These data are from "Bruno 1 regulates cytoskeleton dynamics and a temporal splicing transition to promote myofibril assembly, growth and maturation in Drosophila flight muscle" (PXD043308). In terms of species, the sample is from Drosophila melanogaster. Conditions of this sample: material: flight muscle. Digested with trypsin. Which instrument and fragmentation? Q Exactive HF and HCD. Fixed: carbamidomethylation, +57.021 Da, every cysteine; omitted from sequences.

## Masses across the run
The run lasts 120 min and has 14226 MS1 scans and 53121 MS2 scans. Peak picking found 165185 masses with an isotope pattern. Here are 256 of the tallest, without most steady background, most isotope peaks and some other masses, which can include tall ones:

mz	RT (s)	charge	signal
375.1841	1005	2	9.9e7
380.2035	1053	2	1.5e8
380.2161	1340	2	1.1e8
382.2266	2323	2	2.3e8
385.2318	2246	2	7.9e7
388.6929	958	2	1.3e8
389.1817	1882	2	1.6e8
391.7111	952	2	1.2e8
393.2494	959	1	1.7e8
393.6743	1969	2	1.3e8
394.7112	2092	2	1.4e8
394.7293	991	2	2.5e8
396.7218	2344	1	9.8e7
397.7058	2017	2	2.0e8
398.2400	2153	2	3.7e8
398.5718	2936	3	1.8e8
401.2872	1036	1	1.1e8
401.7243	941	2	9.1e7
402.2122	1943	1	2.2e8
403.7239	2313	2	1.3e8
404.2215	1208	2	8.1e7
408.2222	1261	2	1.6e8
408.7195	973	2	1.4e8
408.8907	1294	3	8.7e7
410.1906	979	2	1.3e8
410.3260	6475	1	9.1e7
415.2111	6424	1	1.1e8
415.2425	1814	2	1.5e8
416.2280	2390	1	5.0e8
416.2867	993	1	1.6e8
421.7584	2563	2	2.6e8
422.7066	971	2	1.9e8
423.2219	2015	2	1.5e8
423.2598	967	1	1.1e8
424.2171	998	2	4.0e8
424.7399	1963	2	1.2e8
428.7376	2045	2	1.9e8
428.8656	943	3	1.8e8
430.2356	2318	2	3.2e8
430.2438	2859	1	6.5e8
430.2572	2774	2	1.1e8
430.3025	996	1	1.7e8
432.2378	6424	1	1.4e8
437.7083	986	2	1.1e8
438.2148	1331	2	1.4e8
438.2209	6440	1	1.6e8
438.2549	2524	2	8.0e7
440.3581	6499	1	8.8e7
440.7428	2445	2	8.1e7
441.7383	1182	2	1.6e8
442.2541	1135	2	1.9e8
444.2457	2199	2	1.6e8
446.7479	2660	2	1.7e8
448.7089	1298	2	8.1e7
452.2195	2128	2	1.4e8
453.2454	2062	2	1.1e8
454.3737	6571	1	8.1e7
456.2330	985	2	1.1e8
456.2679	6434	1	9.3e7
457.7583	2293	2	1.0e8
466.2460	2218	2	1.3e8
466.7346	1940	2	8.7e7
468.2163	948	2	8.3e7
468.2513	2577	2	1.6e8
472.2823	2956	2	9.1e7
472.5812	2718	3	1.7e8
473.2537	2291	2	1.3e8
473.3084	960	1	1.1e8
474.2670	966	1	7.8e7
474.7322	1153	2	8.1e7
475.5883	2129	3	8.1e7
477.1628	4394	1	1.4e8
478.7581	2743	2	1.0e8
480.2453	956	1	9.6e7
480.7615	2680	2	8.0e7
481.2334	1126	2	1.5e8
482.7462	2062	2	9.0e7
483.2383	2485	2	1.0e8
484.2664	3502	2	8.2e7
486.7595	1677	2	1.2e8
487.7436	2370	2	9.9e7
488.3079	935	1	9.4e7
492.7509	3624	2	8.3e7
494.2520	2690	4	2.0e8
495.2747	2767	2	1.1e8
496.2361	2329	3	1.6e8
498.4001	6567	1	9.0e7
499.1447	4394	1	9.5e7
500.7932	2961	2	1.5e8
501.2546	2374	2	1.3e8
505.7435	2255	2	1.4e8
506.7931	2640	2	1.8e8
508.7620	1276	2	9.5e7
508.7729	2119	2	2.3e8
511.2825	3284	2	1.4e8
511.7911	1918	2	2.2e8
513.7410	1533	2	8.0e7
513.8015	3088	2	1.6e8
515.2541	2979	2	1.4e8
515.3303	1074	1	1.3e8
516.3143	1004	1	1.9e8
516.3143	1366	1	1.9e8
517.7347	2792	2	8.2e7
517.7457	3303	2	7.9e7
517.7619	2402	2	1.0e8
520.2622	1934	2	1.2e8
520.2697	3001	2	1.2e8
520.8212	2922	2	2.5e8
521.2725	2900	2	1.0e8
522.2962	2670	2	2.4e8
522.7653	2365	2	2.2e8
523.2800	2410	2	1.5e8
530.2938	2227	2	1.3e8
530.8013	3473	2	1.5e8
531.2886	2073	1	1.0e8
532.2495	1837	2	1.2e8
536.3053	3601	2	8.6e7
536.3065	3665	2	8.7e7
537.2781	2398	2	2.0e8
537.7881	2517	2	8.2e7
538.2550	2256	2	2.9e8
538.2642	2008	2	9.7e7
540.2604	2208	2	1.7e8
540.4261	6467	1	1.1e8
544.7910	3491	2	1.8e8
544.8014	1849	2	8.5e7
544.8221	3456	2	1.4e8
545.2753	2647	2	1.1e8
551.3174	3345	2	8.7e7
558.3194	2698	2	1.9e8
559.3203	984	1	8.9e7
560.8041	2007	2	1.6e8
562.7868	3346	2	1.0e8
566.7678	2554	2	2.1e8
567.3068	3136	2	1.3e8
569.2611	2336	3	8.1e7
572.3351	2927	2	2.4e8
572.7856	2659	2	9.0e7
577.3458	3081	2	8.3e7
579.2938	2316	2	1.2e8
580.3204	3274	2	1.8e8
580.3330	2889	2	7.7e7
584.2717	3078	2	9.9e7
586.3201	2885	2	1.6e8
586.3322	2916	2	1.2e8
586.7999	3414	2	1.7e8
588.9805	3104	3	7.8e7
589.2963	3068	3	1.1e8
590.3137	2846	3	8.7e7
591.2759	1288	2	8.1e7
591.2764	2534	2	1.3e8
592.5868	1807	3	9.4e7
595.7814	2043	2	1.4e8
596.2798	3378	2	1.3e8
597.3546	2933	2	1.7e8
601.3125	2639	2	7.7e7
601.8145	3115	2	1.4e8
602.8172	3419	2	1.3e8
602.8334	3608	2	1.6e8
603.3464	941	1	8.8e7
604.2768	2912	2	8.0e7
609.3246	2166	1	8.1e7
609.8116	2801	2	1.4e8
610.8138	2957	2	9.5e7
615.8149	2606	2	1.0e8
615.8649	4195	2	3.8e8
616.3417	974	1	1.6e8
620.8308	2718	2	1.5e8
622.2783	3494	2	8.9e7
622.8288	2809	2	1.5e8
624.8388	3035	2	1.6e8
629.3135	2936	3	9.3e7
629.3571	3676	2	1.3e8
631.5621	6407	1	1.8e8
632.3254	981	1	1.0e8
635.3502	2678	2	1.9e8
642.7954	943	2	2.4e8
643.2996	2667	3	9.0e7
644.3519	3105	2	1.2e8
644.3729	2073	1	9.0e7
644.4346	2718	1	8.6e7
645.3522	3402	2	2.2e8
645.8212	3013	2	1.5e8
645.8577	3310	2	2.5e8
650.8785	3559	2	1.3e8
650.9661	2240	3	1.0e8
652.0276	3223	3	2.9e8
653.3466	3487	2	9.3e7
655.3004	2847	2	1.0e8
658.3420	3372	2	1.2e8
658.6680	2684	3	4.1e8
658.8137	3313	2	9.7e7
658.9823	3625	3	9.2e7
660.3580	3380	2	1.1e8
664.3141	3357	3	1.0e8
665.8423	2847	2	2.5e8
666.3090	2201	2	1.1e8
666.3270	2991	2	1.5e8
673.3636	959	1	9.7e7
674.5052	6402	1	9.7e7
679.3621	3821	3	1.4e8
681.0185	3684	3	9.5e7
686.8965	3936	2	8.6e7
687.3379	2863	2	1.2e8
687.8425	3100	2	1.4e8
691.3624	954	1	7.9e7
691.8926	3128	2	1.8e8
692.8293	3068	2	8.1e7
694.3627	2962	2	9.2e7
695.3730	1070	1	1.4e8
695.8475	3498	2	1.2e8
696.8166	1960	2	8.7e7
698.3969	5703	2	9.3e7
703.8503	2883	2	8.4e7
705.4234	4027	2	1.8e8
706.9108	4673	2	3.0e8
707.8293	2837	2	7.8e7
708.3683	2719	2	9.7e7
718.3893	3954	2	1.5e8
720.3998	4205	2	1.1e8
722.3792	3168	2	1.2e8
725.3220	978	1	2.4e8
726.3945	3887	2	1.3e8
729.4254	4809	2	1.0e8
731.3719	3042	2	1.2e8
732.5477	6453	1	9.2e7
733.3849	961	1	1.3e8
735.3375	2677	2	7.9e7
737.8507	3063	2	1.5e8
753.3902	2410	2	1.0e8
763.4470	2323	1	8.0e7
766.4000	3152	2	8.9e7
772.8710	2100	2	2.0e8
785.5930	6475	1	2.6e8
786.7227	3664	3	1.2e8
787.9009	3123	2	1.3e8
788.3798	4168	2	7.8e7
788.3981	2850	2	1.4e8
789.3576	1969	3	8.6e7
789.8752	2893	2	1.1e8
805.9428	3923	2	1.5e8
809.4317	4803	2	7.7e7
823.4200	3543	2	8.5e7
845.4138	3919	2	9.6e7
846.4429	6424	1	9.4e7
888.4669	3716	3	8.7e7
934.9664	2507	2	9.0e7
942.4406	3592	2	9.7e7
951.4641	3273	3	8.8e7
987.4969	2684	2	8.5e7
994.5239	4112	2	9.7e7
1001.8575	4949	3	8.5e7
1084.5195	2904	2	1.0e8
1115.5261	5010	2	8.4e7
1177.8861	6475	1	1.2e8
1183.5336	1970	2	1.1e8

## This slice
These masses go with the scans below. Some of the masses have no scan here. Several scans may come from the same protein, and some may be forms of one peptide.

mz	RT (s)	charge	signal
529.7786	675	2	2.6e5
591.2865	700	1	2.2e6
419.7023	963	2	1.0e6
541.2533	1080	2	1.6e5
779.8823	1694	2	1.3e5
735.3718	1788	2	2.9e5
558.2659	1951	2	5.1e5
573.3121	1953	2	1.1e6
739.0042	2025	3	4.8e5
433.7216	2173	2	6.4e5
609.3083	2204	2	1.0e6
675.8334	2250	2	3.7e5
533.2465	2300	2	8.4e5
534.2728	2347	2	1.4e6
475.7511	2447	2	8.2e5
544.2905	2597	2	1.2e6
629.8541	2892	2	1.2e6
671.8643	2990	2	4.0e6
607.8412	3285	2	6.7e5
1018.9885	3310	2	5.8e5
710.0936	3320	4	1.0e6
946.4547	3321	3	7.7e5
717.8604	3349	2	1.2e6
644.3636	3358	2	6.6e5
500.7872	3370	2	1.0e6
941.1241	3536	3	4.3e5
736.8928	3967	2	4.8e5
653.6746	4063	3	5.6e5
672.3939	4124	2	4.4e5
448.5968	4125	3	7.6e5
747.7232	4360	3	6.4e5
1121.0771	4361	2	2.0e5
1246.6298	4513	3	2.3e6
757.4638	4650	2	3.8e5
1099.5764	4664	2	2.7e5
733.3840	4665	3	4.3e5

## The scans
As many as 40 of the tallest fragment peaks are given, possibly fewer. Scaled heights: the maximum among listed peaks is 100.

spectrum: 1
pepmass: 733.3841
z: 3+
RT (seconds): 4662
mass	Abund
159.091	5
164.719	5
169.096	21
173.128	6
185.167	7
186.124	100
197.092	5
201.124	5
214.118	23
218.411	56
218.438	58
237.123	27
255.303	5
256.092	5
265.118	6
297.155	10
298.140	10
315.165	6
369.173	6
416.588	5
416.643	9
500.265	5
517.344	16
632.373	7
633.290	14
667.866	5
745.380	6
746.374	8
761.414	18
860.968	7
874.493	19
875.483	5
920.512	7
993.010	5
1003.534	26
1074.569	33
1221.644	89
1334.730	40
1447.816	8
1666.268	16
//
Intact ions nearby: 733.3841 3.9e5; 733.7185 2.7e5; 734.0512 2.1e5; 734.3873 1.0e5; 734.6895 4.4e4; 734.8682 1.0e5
Annotated peaks: y4 at 517.344; y5 +D at 632.373; y6 +E at 761.414; y7 +I at 874.493; y8 +E at 1003.534; y9 +A at 1074.569; y10 +F at 1221.644; y11 +I at 1334.730; y11++ at 667.866; y12 +L at 1447.816; y15++ +ADS at 860.968; y17++ +TY at 993.010; b2 +NV at 214.118; b3 +T at 315.165; b2-NH3 at 197.092; b3-H2O at 297.155; b3-NH3 at 298.140; a2 at 186.124; internal VT-CO at 173.128; internal VT at 201.124; internal TY-CO at 237.123; internal TY at 265.118
Proposed peptides:
- NVTYADSLIFAEIEDTIRK: 99%

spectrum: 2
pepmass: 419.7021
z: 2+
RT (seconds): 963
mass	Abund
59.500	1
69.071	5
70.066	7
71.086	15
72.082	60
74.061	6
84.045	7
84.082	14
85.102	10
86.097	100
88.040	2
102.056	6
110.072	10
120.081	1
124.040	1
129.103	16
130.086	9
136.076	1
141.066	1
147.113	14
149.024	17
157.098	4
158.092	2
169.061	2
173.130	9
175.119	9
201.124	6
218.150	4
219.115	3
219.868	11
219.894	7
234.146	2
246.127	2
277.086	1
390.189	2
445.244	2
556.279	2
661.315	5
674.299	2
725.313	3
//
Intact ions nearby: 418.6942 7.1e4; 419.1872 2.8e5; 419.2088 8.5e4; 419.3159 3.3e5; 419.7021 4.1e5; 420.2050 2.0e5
Annotated peaks: y1 +K at 147.113; y2 +S at 234.146; y6 at 725.313; b2 +IS at 201.124; y1-H2O at 129.103; y1-NH3 at 130.086; y4-CH4SO at 445.244; y6-CH4SO at 661.315; a2 at 173.130; Imm-E-H2O at 84.045; Imm-K-NH3 at 84.082; Imm-L/I at 86.097; Imm-E at 102.056
Proposed peptides:
- ISEM[Oxidation]QSK: 99%

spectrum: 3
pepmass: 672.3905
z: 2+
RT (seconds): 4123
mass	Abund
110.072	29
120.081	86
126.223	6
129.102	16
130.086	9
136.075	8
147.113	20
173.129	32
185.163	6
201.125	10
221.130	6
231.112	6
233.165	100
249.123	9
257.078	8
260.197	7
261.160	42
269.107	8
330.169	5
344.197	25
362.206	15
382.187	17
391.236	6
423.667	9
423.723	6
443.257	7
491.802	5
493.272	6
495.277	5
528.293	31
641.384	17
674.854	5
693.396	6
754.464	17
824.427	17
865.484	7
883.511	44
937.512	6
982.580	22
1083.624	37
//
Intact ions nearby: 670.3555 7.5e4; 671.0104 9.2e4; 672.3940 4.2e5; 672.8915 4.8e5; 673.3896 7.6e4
Annotated peaks: y1 +K at 147.113; y2 +I at 260.197; y3 +M at 391.236; y4 +H at 528.293; y5 +L at 641.384; y6 +I at 754.464; y7 +E at 883.511; y8 +V at 982.580; y9 +T at 1083.624; b2 +IF at 261.160; b3 +T at 362.206; y1-H2O at 129.102; y1-NH3 at 130.086; y7-H2O at 865.484; b3-H2O at 344.197; b4-H2O at 443.257; a2 at 233.165; internal TV-CO at 173.129; internal TV at 201.125; internal FT-CO at 221.130; internal FT-H2O at 231.112; internal FT at 249.123; internal HM at 269.107; internal TVE at 330.169; internal ILHM at 495.277; Imm-H at 110.072; Imm-F at 120.081
Proposed peptides:
- IFTVEILHMIK: 99%

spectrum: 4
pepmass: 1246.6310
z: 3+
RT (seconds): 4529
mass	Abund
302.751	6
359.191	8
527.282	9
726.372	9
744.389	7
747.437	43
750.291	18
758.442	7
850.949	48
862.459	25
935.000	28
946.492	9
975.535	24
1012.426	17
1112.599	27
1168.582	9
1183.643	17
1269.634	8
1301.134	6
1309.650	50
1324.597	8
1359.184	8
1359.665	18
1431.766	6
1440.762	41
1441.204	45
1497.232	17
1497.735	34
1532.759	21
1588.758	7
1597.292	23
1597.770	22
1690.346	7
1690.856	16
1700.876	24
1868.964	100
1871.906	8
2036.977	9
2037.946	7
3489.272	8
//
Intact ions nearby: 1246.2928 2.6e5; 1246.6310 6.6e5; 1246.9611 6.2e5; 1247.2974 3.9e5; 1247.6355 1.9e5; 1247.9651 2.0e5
Annotated peaks: none made
Proposed peptides: none found

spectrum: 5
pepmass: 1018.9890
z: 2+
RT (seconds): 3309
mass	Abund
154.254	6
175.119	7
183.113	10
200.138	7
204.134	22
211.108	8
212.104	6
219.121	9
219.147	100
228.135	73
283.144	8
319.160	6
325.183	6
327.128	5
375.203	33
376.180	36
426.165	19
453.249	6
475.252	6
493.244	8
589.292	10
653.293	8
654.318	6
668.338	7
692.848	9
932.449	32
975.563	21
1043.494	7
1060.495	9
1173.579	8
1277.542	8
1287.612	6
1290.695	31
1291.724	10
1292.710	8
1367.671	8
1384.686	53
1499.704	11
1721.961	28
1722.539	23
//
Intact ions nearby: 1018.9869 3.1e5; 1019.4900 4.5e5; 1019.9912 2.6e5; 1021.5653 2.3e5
Annotated peaks: y2 +GK at 204.134; y3 +D at 319.160; y4 +G at 376.180; y5 +V at 475.252; y6 +N at 589.292; y9 +SQQ at 932.449; y10 +Q at 1060.495; y11 +L at 1173.579; y12 +N at 1287.612; y13 +P at 1384.686; y13++ at 692.848; y14 +D at 1499.704; b2 +LN at 228.135; b3 +F at 375.203; b5 +YD at 653.293; y10-NH3 at 1043.494; y13-NH3 at 1367.671; b2-NH3 at 211.108; a2 at 200.138; internal PN at 212.104; internal DPN at 327.128; internal FYD at 426.165; internal PNLQ at 453.249; internal PNLQSQ at 668.338
Proposed peptides:
- LNFYDPNLQSQQNVGDGK: 99%

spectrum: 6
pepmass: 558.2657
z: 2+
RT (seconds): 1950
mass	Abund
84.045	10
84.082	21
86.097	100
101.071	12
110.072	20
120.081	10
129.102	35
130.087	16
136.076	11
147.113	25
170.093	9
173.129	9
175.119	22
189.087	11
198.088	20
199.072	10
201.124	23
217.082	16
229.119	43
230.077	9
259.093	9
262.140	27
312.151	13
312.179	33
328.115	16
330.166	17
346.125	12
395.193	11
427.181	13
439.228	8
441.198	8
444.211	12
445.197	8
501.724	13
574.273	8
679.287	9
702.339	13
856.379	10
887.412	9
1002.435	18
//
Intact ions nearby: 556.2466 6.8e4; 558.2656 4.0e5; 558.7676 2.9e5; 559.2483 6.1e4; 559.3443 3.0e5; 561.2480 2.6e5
Annotated peaks: y1 +R at 175.119; y2 +H at 312.179; y4 +FD at 574.273; y5 +Q at 702.339; y8 +GGA at 887.412; y8++ at 444.211; y9 +N[Deamidated] at 1002.435; y9++ at 501.724; b2 +IN[Deamidated] at 229.119; a2 at 201.124; internal N[Deamidated]GG at 230.077; Imm-Q-NH3 at 84.045; Imm-L/I at 86.097; Imm-Q at 101.071; Imm-H at 110.072; Imm-F at 120.081
Proposed peptides:
- IN[Deamidated]GGAQFDHR: 99%

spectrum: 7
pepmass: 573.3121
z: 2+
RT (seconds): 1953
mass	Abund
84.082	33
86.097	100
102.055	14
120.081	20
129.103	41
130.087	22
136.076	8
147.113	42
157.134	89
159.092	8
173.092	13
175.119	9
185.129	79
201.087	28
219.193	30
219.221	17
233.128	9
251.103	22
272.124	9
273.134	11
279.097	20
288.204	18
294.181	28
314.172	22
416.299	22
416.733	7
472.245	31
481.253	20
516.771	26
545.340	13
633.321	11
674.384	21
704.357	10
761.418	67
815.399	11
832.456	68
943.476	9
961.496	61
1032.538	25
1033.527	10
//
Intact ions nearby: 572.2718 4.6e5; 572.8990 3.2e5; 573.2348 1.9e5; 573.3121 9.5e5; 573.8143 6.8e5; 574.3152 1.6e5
Annotated peaks: y1 +K at 147.113; y3 +LR at 416.299; y4 +E at 545.340; y5 +E at 674.384; y6 +S at 761.418; y7 +A at 832.456; y7++ at 416.733; y8 +E at 961.496; y8++ at 481.253; y9 +A at 1032.538; y9++ at 516.771; b2 +LA at 185.129; b3 +E at 314.172; b5 +AS at 472.245; y1-H2O at 129.103; y1-NH3 at 130.087; a2 at 157.134; internal AE-CO at 173.092; internal AE at 201.087; internal AEA at 272.124; Imm-K-NH3 at 84.082; Imm-L/I at 86.097; Imm-E at 102.055
Proposed peptides:
- LAEASEELRK: 99%

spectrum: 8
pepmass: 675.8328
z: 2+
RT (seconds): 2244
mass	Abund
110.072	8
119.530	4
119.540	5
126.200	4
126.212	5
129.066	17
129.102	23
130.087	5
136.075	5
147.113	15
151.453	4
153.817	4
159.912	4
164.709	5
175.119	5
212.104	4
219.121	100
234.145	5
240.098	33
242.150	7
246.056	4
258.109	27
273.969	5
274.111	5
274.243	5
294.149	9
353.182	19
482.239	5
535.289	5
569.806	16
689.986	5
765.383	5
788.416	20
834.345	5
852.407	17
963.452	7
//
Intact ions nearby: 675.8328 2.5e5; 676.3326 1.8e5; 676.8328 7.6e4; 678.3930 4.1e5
Annotated peaks: y1 +K at 147.113; y2 +M[Oxidation] at 294.149; y4 +LQ at 535.289; y6 +TE at 765.383; y7 +S at 852.407; b2 +EQ at 258.109; y1-H2O at 129.102; y1-NH3 at 130.087; y7-CH4SO at 788.416; y8-NH3 at 963.452; b2-H2O at 240.098; b3-H2O at 353.182
Proposed peptides:
- EQLQSTELQM[Oxidation]K: 99%

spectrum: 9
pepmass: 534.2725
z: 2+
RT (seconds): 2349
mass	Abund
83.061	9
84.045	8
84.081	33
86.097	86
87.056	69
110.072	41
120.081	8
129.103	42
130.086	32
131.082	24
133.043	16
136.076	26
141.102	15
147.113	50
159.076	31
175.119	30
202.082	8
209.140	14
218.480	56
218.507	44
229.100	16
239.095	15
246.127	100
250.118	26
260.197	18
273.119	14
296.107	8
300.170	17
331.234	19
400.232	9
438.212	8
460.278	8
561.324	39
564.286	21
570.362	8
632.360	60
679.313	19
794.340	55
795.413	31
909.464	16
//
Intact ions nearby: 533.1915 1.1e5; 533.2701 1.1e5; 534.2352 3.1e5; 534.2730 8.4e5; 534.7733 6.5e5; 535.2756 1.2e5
Annotated peaks: y1 +K at 147.113; y2 +L at 260.197; y3 +A at 331.234; y4 +E at 460.278; y5 +T at 561.324; y6 +A at 632.360; y8 +NY at 909.464; b2 +AS at 159.076; b3 +N at 273.119; y1-H2O at 129.103; y1-NH3 at 130.086; a2 at 131.082; Imm-E-H2O at 84.045; Imm-K-NH3 at 84.081; Imm-L/I at 86.097; Imm-N at 87.056; Imm-Y at 136.076
Proposed peptides:
- ASNYATEALK: 99%

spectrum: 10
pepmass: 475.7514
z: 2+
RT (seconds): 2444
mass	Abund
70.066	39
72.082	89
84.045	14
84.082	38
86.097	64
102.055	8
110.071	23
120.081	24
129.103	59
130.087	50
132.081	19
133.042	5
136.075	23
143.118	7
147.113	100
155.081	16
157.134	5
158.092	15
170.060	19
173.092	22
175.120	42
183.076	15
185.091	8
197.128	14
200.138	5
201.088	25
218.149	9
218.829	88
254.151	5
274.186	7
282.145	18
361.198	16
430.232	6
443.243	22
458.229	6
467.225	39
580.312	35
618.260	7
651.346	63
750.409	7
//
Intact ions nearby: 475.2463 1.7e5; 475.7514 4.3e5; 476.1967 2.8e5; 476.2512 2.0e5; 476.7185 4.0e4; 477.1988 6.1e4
Annotated peaks: y1 +R at 175.120; y3 +YE at 467.225; y4 +L at 580.312; y5 +A at 651.346; y6 +V at 750.409; b2 +EA at 201.088; y1-NH3 at 158.092; b2-H2O at 183.076; b3-H2O at 282.145; a1 at 102.055; a2 at 173.092; Imm-V at 72.082; Imm-E-H2O at 84.045; Imm-L/I at 86.097; Imm-Y at 136.075
Proposed peptides:
- EAVALYER: 99%

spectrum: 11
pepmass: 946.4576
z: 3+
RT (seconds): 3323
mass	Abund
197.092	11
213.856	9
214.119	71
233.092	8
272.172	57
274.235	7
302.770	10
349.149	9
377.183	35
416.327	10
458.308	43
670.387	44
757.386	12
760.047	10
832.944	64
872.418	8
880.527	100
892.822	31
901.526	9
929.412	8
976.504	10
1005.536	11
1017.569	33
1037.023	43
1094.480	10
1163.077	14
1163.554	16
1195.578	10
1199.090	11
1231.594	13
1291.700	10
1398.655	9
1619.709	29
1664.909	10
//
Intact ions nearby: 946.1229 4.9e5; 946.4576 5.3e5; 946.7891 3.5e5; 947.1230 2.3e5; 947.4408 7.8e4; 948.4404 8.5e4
Annotated peaks: y4 at 458.308; y6 +PD at 670.387; y8 +PI at 880.527; y15 at 1664.909; y15++ at 832.944; y19++ at 1037.023; b2 +VN at 214.119; b3 +Y at 377.183; b2-NH3 at 197.092; internal NYA at 349.149
Proposed peptides:
- VNYASNDGGFM[Oxidation]PQGDHIHPIPDAIVR via the M+1 peak: 90%

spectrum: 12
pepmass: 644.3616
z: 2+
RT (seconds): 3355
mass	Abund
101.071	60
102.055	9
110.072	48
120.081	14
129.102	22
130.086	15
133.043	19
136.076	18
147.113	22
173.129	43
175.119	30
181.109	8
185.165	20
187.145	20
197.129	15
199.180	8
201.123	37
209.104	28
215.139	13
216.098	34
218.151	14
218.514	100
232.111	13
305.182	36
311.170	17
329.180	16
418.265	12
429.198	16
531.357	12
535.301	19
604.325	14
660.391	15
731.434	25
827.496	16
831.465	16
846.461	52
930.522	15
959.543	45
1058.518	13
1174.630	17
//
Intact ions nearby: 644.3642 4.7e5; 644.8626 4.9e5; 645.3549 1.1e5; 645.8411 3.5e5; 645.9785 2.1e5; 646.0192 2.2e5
Annotated peaks: y1 +K at 147.113; y2 +A at 218.151; y3 +S at 305.182; y4 +L at 418.265; y5 +L at 531.357; y6 +E at 660.391; y7 +A at 731.434; y8 +D at 846.461; y9 +L at 959.543; y11 +SQ at 1174.630; b2 +IS at 201.123; b3 +Q at 329.180; y1-H2O at 129.102; y1-NH3 at 130.086; y10-H2O++ at 535.301; b3-H2O at 311.170; a2 at 173.129; internal SQ at 216.098; internal LDAE at 429.198; Imm-Q at 101.071; Imm-E at 102.055
Proposed peptides:
- ISQLDAELLSAK: 99%

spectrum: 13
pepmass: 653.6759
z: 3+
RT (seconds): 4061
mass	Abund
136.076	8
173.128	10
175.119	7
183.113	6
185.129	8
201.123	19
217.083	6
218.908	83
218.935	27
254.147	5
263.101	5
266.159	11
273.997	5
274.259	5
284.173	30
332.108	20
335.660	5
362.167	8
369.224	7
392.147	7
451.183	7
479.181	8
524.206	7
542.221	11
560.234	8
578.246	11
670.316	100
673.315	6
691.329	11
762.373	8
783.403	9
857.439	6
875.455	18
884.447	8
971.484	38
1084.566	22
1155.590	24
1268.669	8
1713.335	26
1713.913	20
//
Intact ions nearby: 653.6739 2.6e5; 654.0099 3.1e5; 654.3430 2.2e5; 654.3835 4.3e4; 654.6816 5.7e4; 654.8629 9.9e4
Annotated peaks: y2 +HK at 284.173; y6 at 670.316; y6++ at 335.660; y7 +L at 783.403; y8 +T at 884.447; y9 +S at 971.484; y10 +L at 1084.566; y11 +A at 1155.590; y12 +I at 1268.669; b2 +IS at 201.123; b6 at 691.329; b8 +IA at 875.455; y2-H2O at 266.159; b2-H2O at 183.113; b6-H2O at 673.315; b8-H2O at 857.439; a2 at 173.128; internal IA at 185.129; internal SE at 217.083; internal DF at 263.101; internal SED at 332.108; internal EDF at 392.147; internal SEDF at 479.181; internal PSSDH at 524.206
Proposed peptides:
- ISEDFVIALSTLPSSDHK: 99%

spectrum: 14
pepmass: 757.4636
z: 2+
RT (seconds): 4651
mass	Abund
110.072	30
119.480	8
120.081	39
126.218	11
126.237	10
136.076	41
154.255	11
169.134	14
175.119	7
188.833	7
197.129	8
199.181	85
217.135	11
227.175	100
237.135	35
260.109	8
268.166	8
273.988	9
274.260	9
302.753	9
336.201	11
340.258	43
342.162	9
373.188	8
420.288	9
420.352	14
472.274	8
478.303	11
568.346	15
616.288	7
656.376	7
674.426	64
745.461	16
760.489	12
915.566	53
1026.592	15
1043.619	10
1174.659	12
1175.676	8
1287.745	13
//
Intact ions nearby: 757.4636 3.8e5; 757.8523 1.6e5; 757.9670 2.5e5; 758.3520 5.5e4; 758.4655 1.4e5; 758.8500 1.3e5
Annotated peaks: y4 at 478.303; y6 +PV at 674.426; y7 +A at 745.461; y9 +GL at 915.566; y10 +Q at 1043.619; y11 +M at 1174.659; y12 +L at 1287.745; b2 +II at 227.175; b3 +L at 340.258; b6 +MQG at 656.376; y10-NH3 at 1026.592; a2 at 199.181; internal PV-CO at 169.134; internal PV at 197.129; internal APV at 268.166; internal LMQ at 373.188; Imm-F at 120.081
Proposed peptides:
- IILMQGLAPVAFLK: 99%

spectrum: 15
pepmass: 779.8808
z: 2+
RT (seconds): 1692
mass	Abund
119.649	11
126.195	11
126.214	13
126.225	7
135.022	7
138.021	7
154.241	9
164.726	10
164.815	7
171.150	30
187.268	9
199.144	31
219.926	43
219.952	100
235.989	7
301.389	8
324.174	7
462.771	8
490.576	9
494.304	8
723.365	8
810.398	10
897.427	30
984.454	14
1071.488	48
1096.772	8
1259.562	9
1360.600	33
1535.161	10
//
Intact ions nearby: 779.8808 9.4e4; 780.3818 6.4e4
Annotated peaks: y7 at 723.365; y8 +S at 810.398; y9 +S at 897.427; y10 +S at 984.454; y11 +S at 1071.488; y13 +ST at 1259.562; y14 +T at 1360.600; b2 +VV at 199.144; a2 at 171.150
Proposed peptides:
- VVTSTSSSSTSSSSVR: 90%

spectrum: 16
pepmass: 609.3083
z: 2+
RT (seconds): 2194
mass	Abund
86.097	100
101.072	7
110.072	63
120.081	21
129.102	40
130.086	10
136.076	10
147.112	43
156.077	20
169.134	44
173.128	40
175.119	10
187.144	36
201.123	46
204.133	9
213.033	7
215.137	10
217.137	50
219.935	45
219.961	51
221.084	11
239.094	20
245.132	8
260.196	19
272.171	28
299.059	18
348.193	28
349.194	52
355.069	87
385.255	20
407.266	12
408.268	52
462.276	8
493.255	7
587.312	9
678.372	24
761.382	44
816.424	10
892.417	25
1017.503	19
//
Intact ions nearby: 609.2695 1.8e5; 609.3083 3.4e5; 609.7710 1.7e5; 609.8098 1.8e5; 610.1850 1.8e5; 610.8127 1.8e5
Annotated peaks: y1 +R at 175.119; y2 +P at 272.171; y3 +I at 385.255; y5 +SD at 587.312; y7 +TQ at 816.424; y10 +GGS at 1017.503; b2 +LS at 201.123; a2 at 173.128; Imm-L/I at 86.097; Imm-Q at 101.072
Proposed peptides:
- LSGGSTQSDIPR: 99%

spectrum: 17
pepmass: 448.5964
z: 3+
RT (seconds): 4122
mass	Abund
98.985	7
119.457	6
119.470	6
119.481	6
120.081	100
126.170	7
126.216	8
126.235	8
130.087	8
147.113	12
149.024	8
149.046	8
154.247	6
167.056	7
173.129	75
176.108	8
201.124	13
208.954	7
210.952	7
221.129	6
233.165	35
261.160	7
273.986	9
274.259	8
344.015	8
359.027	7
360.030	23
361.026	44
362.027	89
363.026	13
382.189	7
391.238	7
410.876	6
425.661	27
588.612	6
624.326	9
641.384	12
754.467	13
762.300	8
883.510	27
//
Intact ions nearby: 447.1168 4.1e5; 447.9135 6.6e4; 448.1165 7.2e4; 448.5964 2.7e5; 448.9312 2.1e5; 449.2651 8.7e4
The same neutral mass as scan 3, at another charge and at about the same time. Recurring here: that scan's b2, y1, y3, y5, y6 and y7.
Annotated peaks: y1 +K at 147.113; y3 +MI at 391.238; y5 +LH at 641.384; y6 +I at 754.467; y7 +E at 883.510; b2 +IF at 261.160; y1-NH3 at 130.087; a2 at 233.165; internal LHM at 382.189; Imm-F at 120.081
Proposed peptides:
- IFTVEILHMIK: 99%

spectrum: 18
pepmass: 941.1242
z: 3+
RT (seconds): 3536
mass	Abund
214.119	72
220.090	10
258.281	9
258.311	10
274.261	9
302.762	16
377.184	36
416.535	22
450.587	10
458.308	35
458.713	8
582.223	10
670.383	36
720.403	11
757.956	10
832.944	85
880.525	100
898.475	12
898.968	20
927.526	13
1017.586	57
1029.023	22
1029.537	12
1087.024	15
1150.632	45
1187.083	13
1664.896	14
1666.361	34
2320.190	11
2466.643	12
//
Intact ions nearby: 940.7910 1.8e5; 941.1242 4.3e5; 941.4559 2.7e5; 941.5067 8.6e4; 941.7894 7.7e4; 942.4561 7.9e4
Annotated peaks: y4 at 458.308; y6 +PD at 670.383; y8 +PI at 880.525; y9 +H at 1017.586; y13++ at 720.403; y15 +PQ at 1664.896; y15++ at 832.944; y16++ +M at 898.475; y19++ +GGF at 1029.023; y22++ +SND at 1187.083; b2 +VN at 214.119; b3 +Y at 377.184
Proposed peptides:
- VNYASNDGGFMPQGDHIHPIPDAIVR via the M+1 peak: 90%

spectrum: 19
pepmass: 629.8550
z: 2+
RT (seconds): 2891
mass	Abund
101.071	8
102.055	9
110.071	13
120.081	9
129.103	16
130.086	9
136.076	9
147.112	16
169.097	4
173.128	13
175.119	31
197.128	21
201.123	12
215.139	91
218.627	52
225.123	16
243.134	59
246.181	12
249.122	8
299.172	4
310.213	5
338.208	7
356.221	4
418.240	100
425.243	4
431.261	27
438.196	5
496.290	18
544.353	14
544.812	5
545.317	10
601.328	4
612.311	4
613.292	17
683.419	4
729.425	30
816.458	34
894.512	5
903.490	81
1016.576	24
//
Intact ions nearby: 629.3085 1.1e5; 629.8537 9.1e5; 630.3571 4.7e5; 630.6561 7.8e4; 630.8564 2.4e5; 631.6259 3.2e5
Annotated peaks: y1 +K at 147.112; y2 +V at 246.181; y4 +GQ at 431.261; y7 +GQL at 729.425; y8 +S at 816.458; y9 +S at 903.490; y10 +I at 1016.576; b2 +EL at 243.134; b3 +I at 356.221; y1-H2O at 129.103; y1-NH3 at 130.086; b2-H2O at 225.123; b3-H2O at 338.208; b4-H2O at 425.243; a1 at 102.055; a2 at 215.139; internal IS-CO at 173.128; internal IS at 201.123; internal GQL at 299.172; Imm-Q at 101.071
Proposed peptides:
- ELISSGQLGQVK: 99%

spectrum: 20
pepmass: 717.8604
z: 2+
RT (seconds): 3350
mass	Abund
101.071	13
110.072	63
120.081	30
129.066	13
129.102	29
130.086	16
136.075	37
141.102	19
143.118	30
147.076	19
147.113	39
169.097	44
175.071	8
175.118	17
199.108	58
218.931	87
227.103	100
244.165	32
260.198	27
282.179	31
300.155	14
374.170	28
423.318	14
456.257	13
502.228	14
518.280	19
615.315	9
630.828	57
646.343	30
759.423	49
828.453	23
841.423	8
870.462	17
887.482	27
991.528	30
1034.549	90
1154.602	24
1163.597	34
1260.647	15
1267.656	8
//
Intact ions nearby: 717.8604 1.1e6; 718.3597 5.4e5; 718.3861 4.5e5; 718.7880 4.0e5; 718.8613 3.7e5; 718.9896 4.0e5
Annotated peaks: y1 +K at 147.113; y2 +L at 260.198; y4 +EE at 518.280; y5 +Q at 646.343; y6 +L at 759.423; y7 +Q at 887.482; y8 +F at 1034.549; y9 +E at 1163.597; y10 +P at 1260.647; y10++ at 630.828; b2 +SS at 175.071; y1-H2O at 129.102; y1-NH3 at 130.086; y7-NH3 at 870.462; a2 at 147.076; internal PEF at 374.170; internal PEFQ at 502.228; internal PEFQL at 615.315; Imm-Q at 101.071; Imm-F at 120.081
Proposed peptides:
- SSPEFQLQEELK: 99%

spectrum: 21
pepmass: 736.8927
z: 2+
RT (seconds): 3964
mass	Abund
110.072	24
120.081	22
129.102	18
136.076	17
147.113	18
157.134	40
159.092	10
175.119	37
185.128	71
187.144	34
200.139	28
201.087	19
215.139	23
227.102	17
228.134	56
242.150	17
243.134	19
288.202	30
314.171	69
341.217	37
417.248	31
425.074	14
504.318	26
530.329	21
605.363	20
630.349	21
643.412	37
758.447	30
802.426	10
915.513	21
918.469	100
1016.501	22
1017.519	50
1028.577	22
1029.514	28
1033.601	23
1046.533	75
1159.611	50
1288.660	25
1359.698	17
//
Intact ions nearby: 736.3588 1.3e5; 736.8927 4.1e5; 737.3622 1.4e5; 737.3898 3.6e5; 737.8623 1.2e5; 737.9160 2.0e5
Annotated peaks: y1 +R at 175.119; y2 +L at 288.202; y3 +E at 417.248; y4 +L at 530.329; y5 +L at 643.412; y6 +D at 758.447; y7 +C at 918.469; y8 +Q at 1046.533; y9 +L at 1159.611; y10 +E at 1288.660; y11 +A at 1359.698; b2 +IA at 185.128; b3 +E at 314.171; y8-NH3 at 1029.514; a2 at 157.134; internal AE at 201.087; internal EL-CO at 215.139; internal LQ at 242.150; internal EL at 243.134
Proposed peptides:
- IAELQCDLLELR: 99%

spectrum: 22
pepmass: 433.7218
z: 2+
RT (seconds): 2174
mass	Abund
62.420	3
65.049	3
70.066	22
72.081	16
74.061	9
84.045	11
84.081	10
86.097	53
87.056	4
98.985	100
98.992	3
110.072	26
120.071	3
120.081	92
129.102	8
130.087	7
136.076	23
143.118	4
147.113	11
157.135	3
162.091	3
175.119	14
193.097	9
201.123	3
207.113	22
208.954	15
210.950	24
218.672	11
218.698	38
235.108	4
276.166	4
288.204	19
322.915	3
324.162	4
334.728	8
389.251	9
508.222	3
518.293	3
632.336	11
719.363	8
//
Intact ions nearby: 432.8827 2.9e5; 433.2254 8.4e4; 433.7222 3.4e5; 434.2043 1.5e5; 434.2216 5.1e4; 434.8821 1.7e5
Annotated peaks: y1 +R at 175.119; y2 +T at 276.166; y3 +L at 389.251; y4 +E at 518.293; y5 +N at 632.336; y6 +S at 719.363; b2 +FS at 235.108; a2 at 207.113; Imm-T at 74.061; Imm-E-H2O at 84.045; Imm-L/I at 86.097; Imm-N at 87.056; Imm-F at 120.081
Proposed peptides:
- FSNELTR: 99%

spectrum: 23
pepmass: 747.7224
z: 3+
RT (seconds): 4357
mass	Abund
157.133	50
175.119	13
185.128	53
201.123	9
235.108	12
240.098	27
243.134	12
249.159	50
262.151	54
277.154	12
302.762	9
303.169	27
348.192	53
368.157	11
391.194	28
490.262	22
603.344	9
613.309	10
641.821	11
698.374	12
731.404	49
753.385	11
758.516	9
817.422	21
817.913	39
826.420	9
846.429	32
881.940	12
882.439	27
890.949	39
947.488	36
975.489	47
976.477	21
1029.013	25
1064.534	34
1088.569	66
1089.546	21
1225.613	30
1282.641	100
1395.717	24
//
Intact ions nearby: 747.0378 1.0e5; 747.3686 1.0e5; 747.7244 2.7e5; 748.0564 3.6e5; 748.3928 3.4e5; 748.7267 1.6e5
Annotated peaks: y1 +R at 175.119; y2 +S at 262.151; y3 +E at 391.194; y4 +V at 490.262; y5 +L at 603.344; y6 +Q at 731.404; y8 +ED at 975.489; y9 +L at 1088.569; y10 +H at 1225.613; y10++ at 613.309; y11 +G at 1282.641; y11++ at 641.821; y14++ +QQI at 826.420; y15++ +E at 890.949; y16++ +L at 947.488; y17++ +Y at 1029.013; y18++ +A at 1064.534; b2 +IA at 185.128; b3 +Y at 348.192; b7 at 846.429; b12 at 1395.717; b12++ at 698.374; y13-H2O++ at 753.385; y14-H2O++ at 817.422; y14-NH3++ at 817.913; y15-H2O++ at 881.940; y15-NH3++ at 882.439; a2 at 157.133; internal AY at 235.108; internal LE at 243.134; internal YL-CO at 249.159; internal YL at 277.154
Proposed peptides:
- IAYLEQQIGHLEDQLVESR: 99%

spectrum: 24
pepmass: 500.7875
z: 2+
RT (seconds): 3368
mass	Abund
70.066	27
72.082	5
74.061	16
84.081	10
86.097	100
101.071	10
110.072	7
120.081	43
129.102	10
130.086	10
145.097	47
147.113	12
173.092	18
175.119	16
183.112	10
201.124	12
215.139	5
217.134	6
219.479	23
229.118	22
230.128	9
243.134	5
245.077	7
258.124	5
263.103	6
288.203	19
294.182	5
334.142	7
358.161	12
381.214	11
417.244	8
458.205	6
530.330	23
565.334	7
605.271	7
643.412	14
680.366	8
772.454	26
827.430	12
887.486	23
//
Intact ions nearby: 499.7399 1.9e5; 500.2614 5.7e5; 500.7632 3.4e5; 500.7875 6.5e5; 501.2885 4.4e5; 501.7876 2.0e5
Annotated peaks: y1 +R at 175.119; y2 +L at 288.203; y3 +E at 417.244; y4 +L at 530.330; y5 +I at 643.412; y6 +E at 772.454; y7 +D at 887.486; b2 +ID at 229.118; b3 +E at 358.161; a2 at 201.124; internal EI-CO at 215.139; internal EI at 243.134; internal DE at 245.077; Imm-L/I at 86.097
Proposed peptides:
- IDEILELR: 99%
Probably mixed in: TAFDAISFK/2 at m/z 500.26, with y1 at 147.113; b2 at 173.092; y2 at 294.182; y3 at 381.214; y5 at 565.334; y6 at 680.366; y7 at 827.430

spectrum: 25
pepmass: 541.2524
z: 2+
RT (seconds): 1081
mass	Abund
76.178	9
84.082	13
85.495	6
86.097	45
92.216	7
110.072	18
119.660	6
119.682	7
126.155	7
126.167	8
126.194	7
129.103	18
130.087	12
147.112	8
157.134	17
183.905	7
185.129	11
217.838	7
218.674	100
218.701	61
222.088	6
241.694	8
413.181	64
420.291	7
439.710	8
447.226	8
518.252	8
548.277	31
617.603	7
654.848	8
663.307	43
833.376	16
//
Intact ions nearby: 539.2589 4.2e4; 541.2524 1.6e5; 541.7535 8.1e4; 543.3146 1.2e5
Annotated peaks: y4 at 447.226; y5 +T at 548.277; y6 +D at 663.307; b2 +LA at 185.129; y8-CH4SO at 833.376; a2 at 157.134; Imm-L/I at 86.097
Proposed peptides:
- LASM[Oxidation]DTASNR: 90%

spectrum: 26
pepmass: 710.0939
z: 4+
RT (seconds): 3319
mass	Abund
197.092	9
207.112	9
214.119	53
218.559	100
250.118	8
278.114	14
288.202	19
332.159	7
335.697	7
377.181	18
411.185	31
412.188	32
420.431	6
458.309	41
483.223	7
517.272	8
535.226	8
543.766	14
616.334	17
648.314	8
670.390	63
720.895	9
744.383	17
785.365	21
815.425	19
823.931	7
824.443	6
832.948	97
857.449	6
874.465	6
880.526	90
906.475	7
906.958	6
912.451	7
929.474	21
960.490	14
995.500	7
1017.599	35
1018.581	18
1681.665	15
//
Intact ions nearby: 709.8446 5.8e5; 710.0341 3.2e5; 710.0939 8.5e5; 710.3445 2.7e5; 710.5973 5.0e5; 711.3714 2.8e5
Annotated peaks: y4 at 458.309; y6 +PD at 670.390; y6++ at 335.697; y8 +PI at 880.526; y9 +H at 1017.599; y15++ at 832.948; y16++ +M[Oxidation] at 906.475; b2 +VN at 214.119; b3 +Y at 377.181; y15-H2O++ at 823.931; y15-NH3++ at 824.443; y16-CH4SO++ at 874.465; b2-NH3 at 197.092; internal NY-CO at 250.118; internal NY at 278.114; internal PQGDH at 535.226; internal PQGDHI at 648.314
Proposed peptides:
- VNYASNDGGFM[Oxidation]PQGDHIHPIPDAIVR via the M+1 peak: 90%

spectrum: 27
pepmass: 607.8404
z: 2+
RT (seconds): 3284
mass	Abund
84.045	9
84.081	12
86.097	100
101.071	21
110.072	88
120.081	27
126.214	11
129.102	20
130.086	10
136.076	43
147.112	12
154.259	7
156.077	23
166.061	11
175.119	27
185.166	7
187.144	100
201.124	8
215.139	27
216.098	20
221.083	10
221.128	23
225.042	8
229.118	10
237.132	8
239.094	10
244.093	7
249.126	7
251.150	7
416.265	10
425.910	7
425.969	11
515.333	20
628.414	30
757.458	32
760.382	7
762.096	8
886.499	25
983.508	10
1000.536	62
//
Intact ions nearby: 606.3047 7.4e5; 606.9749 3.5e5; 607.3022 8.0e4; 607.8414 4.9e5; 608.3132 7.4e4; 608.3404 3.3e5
Annotated peaks: y1 +R at 175.119; y3 +QL at 416.265; y4 +V at 515.333; y5 +L at 628.414; y6 +E at 757.458; y7 +E at 886.499; y8 +N at 1000.536; b2 +TL at 215.139; y8-NH3 at 983.508; a2 at 187.144; internal NE-CO at 216.098; internal NE at 244.093; Imm-E-H2O at 84.045; Imm-L/I at 86.097; Imm-Q at 101.071
Proposed peptides:
- TLNEELVQLR: 99%

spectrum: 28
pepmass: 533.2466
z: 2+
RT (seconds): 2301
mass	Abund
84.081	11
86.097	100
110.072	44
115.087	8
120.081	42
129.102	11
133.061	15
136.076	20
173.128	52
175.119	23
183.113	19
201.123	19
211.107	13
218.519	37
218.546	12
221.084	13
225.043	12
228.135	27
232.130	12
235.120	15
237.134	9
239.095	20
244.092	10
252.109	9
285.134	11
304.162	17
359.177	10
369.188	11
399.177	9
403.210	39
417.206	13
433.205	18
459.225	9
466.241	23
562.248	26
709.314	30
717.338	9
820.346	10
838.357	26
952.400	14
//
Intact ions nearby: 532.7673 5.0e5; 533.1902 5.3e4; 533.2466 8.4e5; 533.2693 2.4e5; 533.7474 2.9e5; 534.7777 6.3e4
Annotated peaks: y1 +R at 175.119; y2 +E at 304.162; y3 +E at 433.205; y4 +E at 562.248; y5 +F at 709.314; y6 +E at 838.357; y7 +N at 952.400; b2 +LN at 228.135; y6-H2O at 820.346; b2-NH3 at 211.107; internal NE at 244.092; Imm-L/I at 86.097; Imm-F at 120.081
Proposed peptides:
- LNEFEEER: 99%

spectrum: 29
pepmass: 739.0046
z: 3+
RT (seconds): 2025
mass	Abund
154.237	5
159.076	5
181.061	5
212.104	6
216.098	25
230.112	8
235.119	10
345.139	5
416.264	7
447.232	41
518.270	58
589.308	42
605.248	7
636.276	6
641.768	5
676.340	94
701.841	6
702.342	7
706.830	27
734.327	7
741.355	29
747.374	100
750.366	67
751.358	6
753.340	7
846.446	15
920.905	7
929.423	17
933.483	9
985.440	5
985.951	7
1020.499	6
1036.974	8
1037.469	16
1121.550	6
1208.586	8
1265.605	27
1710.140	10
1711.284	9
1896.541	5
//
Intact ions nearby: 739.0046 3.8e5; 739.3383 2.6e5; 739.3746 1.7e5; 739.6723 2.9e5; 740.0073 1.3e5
Annotated peaks: y4 at 447.232; y5 +A at 518.270; y6 +A at 589.308; y7 +S at 676.340; y8 +A at 747.374; y9 +V at 846.446; y10 +S at 933.483; y11 +S at 1020.499; y12 +T at 1121.550; y13 +S at 1208.586; y14 +G at 1265.605; y15++ +H at 701.841; y16++ +P at 750.366; y19++ +END at 929.423; y21++ +SQ at 1036.974; b3 +AAS at 230.112; b13++ at 641.768; y16-H2O++ at 741.355; y19-NH3++ at 920.905; b3-H2O at 212.104; internal AS at 159.076; internal SQ at 216.098; internal PH at 235.119; internal SQE at 345.139; y15++ isotope at 702.342; y21++ isotope at 1037.469
Proposed peptides:
- AASQENDPHGSTSSVASAAGSQR: 99%

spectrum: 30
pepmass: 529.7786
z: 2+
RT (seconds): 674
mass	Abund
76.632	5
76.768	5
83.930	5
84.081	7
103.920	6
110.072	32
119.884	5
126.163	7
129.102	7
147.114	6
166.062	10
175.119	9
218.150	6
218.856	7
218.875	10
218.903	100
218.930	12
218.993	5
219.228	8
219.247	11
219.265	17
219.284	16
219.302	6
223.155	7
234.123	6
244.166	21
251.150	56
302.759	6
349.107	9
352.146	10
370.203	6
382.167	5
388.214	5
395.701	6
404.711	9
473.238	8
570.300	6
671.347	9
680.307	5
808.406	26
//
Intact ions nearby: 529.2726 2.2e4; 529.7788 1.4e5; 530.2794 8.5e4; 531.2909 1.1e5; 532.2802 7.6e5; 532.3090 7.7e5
Annotated peaks: y1 +K at 147.114; y2 +A at 218.150; y6 at 570.300; y7 +T at 671.347; y8 +H at 808.406; y8++ at 404.711; y9++ +H at 473.238; b2 +LH at 251.150; b3 +H at 388.214; y1-H2O at 129.102; y8-H2O++ at 395.701; b3-H2O at 370.203; a2 at 223.155; Imm-K-NH3 at 84.081; Imm-H at 110.072
Proposed peptides:
- LHHTGGTHAK: 99%

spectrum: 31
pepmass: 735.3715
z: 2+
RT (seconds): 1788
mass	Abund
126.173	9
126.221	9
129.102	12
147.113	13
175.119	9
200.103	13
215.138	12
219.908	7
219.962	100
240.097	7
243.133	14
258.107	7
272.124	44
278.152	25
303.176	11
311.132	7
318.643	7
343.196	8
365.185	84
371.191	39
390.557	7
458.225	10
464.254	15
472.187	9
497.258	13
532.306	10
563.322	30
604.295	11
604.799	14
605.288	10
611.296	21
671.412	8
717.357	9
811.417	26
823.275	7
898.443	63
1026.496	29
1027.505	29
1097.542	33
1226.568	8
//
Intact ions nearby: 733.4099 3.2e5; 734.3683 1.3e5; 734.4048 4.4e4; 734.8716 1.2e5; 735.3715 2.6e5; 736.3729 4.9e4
Annotated peaks: y1 +R at 175.119; y3 +GA at 303.176; y5 +GH at 497.258; y6 +N at 611.296; y8 +SL at 811.417; y9 +S at 898.443; y10 +Q at 1026.496; y11 +A at 1097.542; b2 +IE at 243.133; b3 +Q at 371.191; y12-H2O++ at 604.295; y12-NH3++ at 604.799; a2 at 215.138; a3 at 343.196; y10 isotope at 1027.505
Proposed peptides:
- IEQAQSSLNGHGAR via the M+2 peak: 99%

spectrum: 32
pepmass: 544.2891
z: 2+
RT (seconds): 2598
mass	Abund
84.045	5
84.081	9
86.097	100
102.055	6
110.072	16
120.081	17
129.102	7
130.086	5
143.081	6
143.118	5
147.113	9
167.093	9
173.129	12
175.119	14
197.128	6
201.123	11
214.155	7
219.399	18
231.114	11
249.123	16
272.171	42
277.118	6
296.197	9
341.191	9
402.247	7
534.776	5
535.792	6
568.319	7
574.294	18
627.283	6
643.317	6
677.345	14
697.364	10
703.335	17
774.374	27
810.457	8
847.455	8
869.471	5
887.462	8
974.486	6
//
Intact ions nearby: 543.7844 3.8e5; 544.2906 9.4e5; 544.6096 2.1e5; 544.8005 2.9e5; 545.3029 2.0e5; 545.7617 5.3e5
Annotated peaks: y1 +R at 175.119; y3 +VQ at 402.247; y5 +GD at 574.294; y6 +E at 703.335; y7 +A at 774.374; y8 +L at 887.462; y9 +S at 974.486; b2 +LS at 201.123; b3-H2O at 296.197; a2 at 173.129; Imm-E-H2O at 84.045; Imm-L/I at 86.097; Imm-E at 102.055
Proposed peptides:
- LSLAEGDVQR: 99%

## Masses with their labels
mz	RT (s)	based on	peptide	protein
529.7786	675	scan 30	LHHTGGTHAK	Cpr49Ac
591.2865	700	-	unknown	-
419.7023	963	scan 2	ISEM[Oxidation]QSK	Uncharacterized protein, isoform D (M9PCE3)
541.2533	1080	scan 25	LASM[Oxidation]DTASNR	Uncharacterized protein, isoform D (M9PCE3)
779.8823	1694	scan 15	VVTSTSSSSTSSSSVR	Uncharacterized protein, isoform D (M9PCE3)
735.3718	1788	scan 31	IEQAQSSLNGHGAR via the M+2 peak	Uncharacterized protein, isoform D (M9PCE3)
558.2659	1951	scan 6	IN[Deamidated]GGAQFDHR	Cpr49Ac
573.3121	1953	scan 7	LAEASEELRK	Uncharacterized protein, isoform D (M9PCE3)
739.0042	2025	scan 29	AASQENDPHGSTSSVASAAGSQR	Uncharacterized protein, isoform D (M9PCE3)
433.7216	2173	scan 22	FSNELTR	Uncharacterized protein, isoform D (M9PCE3)
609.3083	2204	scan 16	LSGGSTQSDIPR	Uncharacterized protein, isoform D (M9PCE3)
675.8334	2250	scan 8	EQLQSTELQM[Oxidation]K	Uncharacterized protein, isoform D (M9PCE3)
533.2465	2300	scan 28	LNEFEEER	Uncharacterized protein, isoform D (M9PCE3)
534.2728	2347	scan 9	ASNYATEALK	Srp68
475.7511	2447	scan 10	EAVALYER	Srp68
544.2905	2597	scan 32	LSLAEGDVQR	Uncharacterized protein, isoform D (M9PCE3)
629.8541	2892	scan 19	ELISSGQLGQVK	Trans-1,2-dihydrobenzene-1,2-diol dehydrogenase (Q9VQB4)
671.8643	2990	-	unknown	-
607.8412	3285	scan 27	TLNEELVQLR	Uncharacterized protein, isoform D (M9PCE3)
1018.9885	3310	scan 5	LNFYDPNLQSQQNVGDGK	Srp68
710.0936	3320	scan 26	VNYASNDGGFM[Oxidation]PQGDHIHPIPDAIVR via the M+1 peak	Cpr49Ac
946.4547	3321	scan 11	VNYASNDGGFM[Oxidation]PQGDHIHPIPDAIVR via the M+1 peak	Cpr49Ac
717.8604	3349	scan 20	SSPEFQLQEELK	Srp68
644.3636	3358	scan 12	ISQLDAELLSAK	Uncharacterized protein, isoform D (M9PCE3)
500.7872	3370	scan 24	IDEILELR	Srp68
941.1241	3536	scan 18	VNYASNDGGFMPQGDHIHPIPDAIVR via the M+1 peak	Cpr49Ac
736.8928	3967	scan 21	IAELQCDLLELR	Uncharacterized protein, isoform D (M9PCE3)
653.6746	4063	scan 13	ISEDFVIALSTLPSSDHK	Trans-1,2-dihydrobenzene-1,2-diol dehydrogenase (Q9VQB4)
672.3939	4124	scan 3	IFTVEILHMIK	Srp68
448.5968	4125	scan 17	IFTVEILHMIK	Srp68
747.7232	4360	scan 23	IAYLEQQIGHLEDQLVESR	Uncharacterized protein, isoform D (M9PCE3)
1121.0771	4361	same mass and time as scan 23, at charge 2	IAYLEQQIGHLEDQLVESR	Uncharacterized protein, isoform D (M9PCE3)
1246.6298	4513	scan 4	unknown	-
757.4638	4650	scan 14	IILMQGLAPVAFLK	Lip4
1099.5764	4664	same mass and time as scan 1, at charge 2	NVTYADSLIFAEIEDTIRK	Trans-1,2-dihydrobenzene-1,2-diol dehydrogenase (Q9VQB4)
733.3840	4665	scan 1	NVTYADSLIFAEIEDTIRK	Trans-1,2-dihydrobenzene-1,2-diol dehydrogenase (Q9VQB4)

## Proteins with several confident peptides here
- Scans 1, 13 and 19: 3 peptides of Trans-1,2-dihydrobenzene-1,2-diol dehydrogenase (Dmel\CG3609, Q9VQB4). These scans cover residues 15-32, 139-150 and 306-324 of its 335 residues.
- Scans 2, 7, 8, 12, 15, 16, 21, 22, 23, 25, 27, 28, 29, 31 and 32: 15 peptides of Uncharacterized protein, isoform D (Dmel\CG18304, M9PCE3). These scans cover residues 294-309, 386-395, 544-550, 837-846, 993-1002, 1090-1101, 1282-1295, 1305-1315, 1391-1409, 1430-1444, 1525-1536, 1641-1650, 1672-1694 and 1761-1772 of its 1901 residues.
- Scans 3, 5, 9, 10, 17, 20 and 24: 6 peptides of Signal recognition particle subunit SRP68 (Srp68, Q9VSS2). These scans cover residues 28-38, 235-242, 373-390, 454-471 and 474-485 of its 604 residues.
- Scans 6, 11, 18, 26 and 30: 3 peptides of Cuticular protein 49Ac, isoform C (Cpr49Ac, Q7JR69). These scans cover residues 193-202, 217-242 and 253-262 of its 324 residues.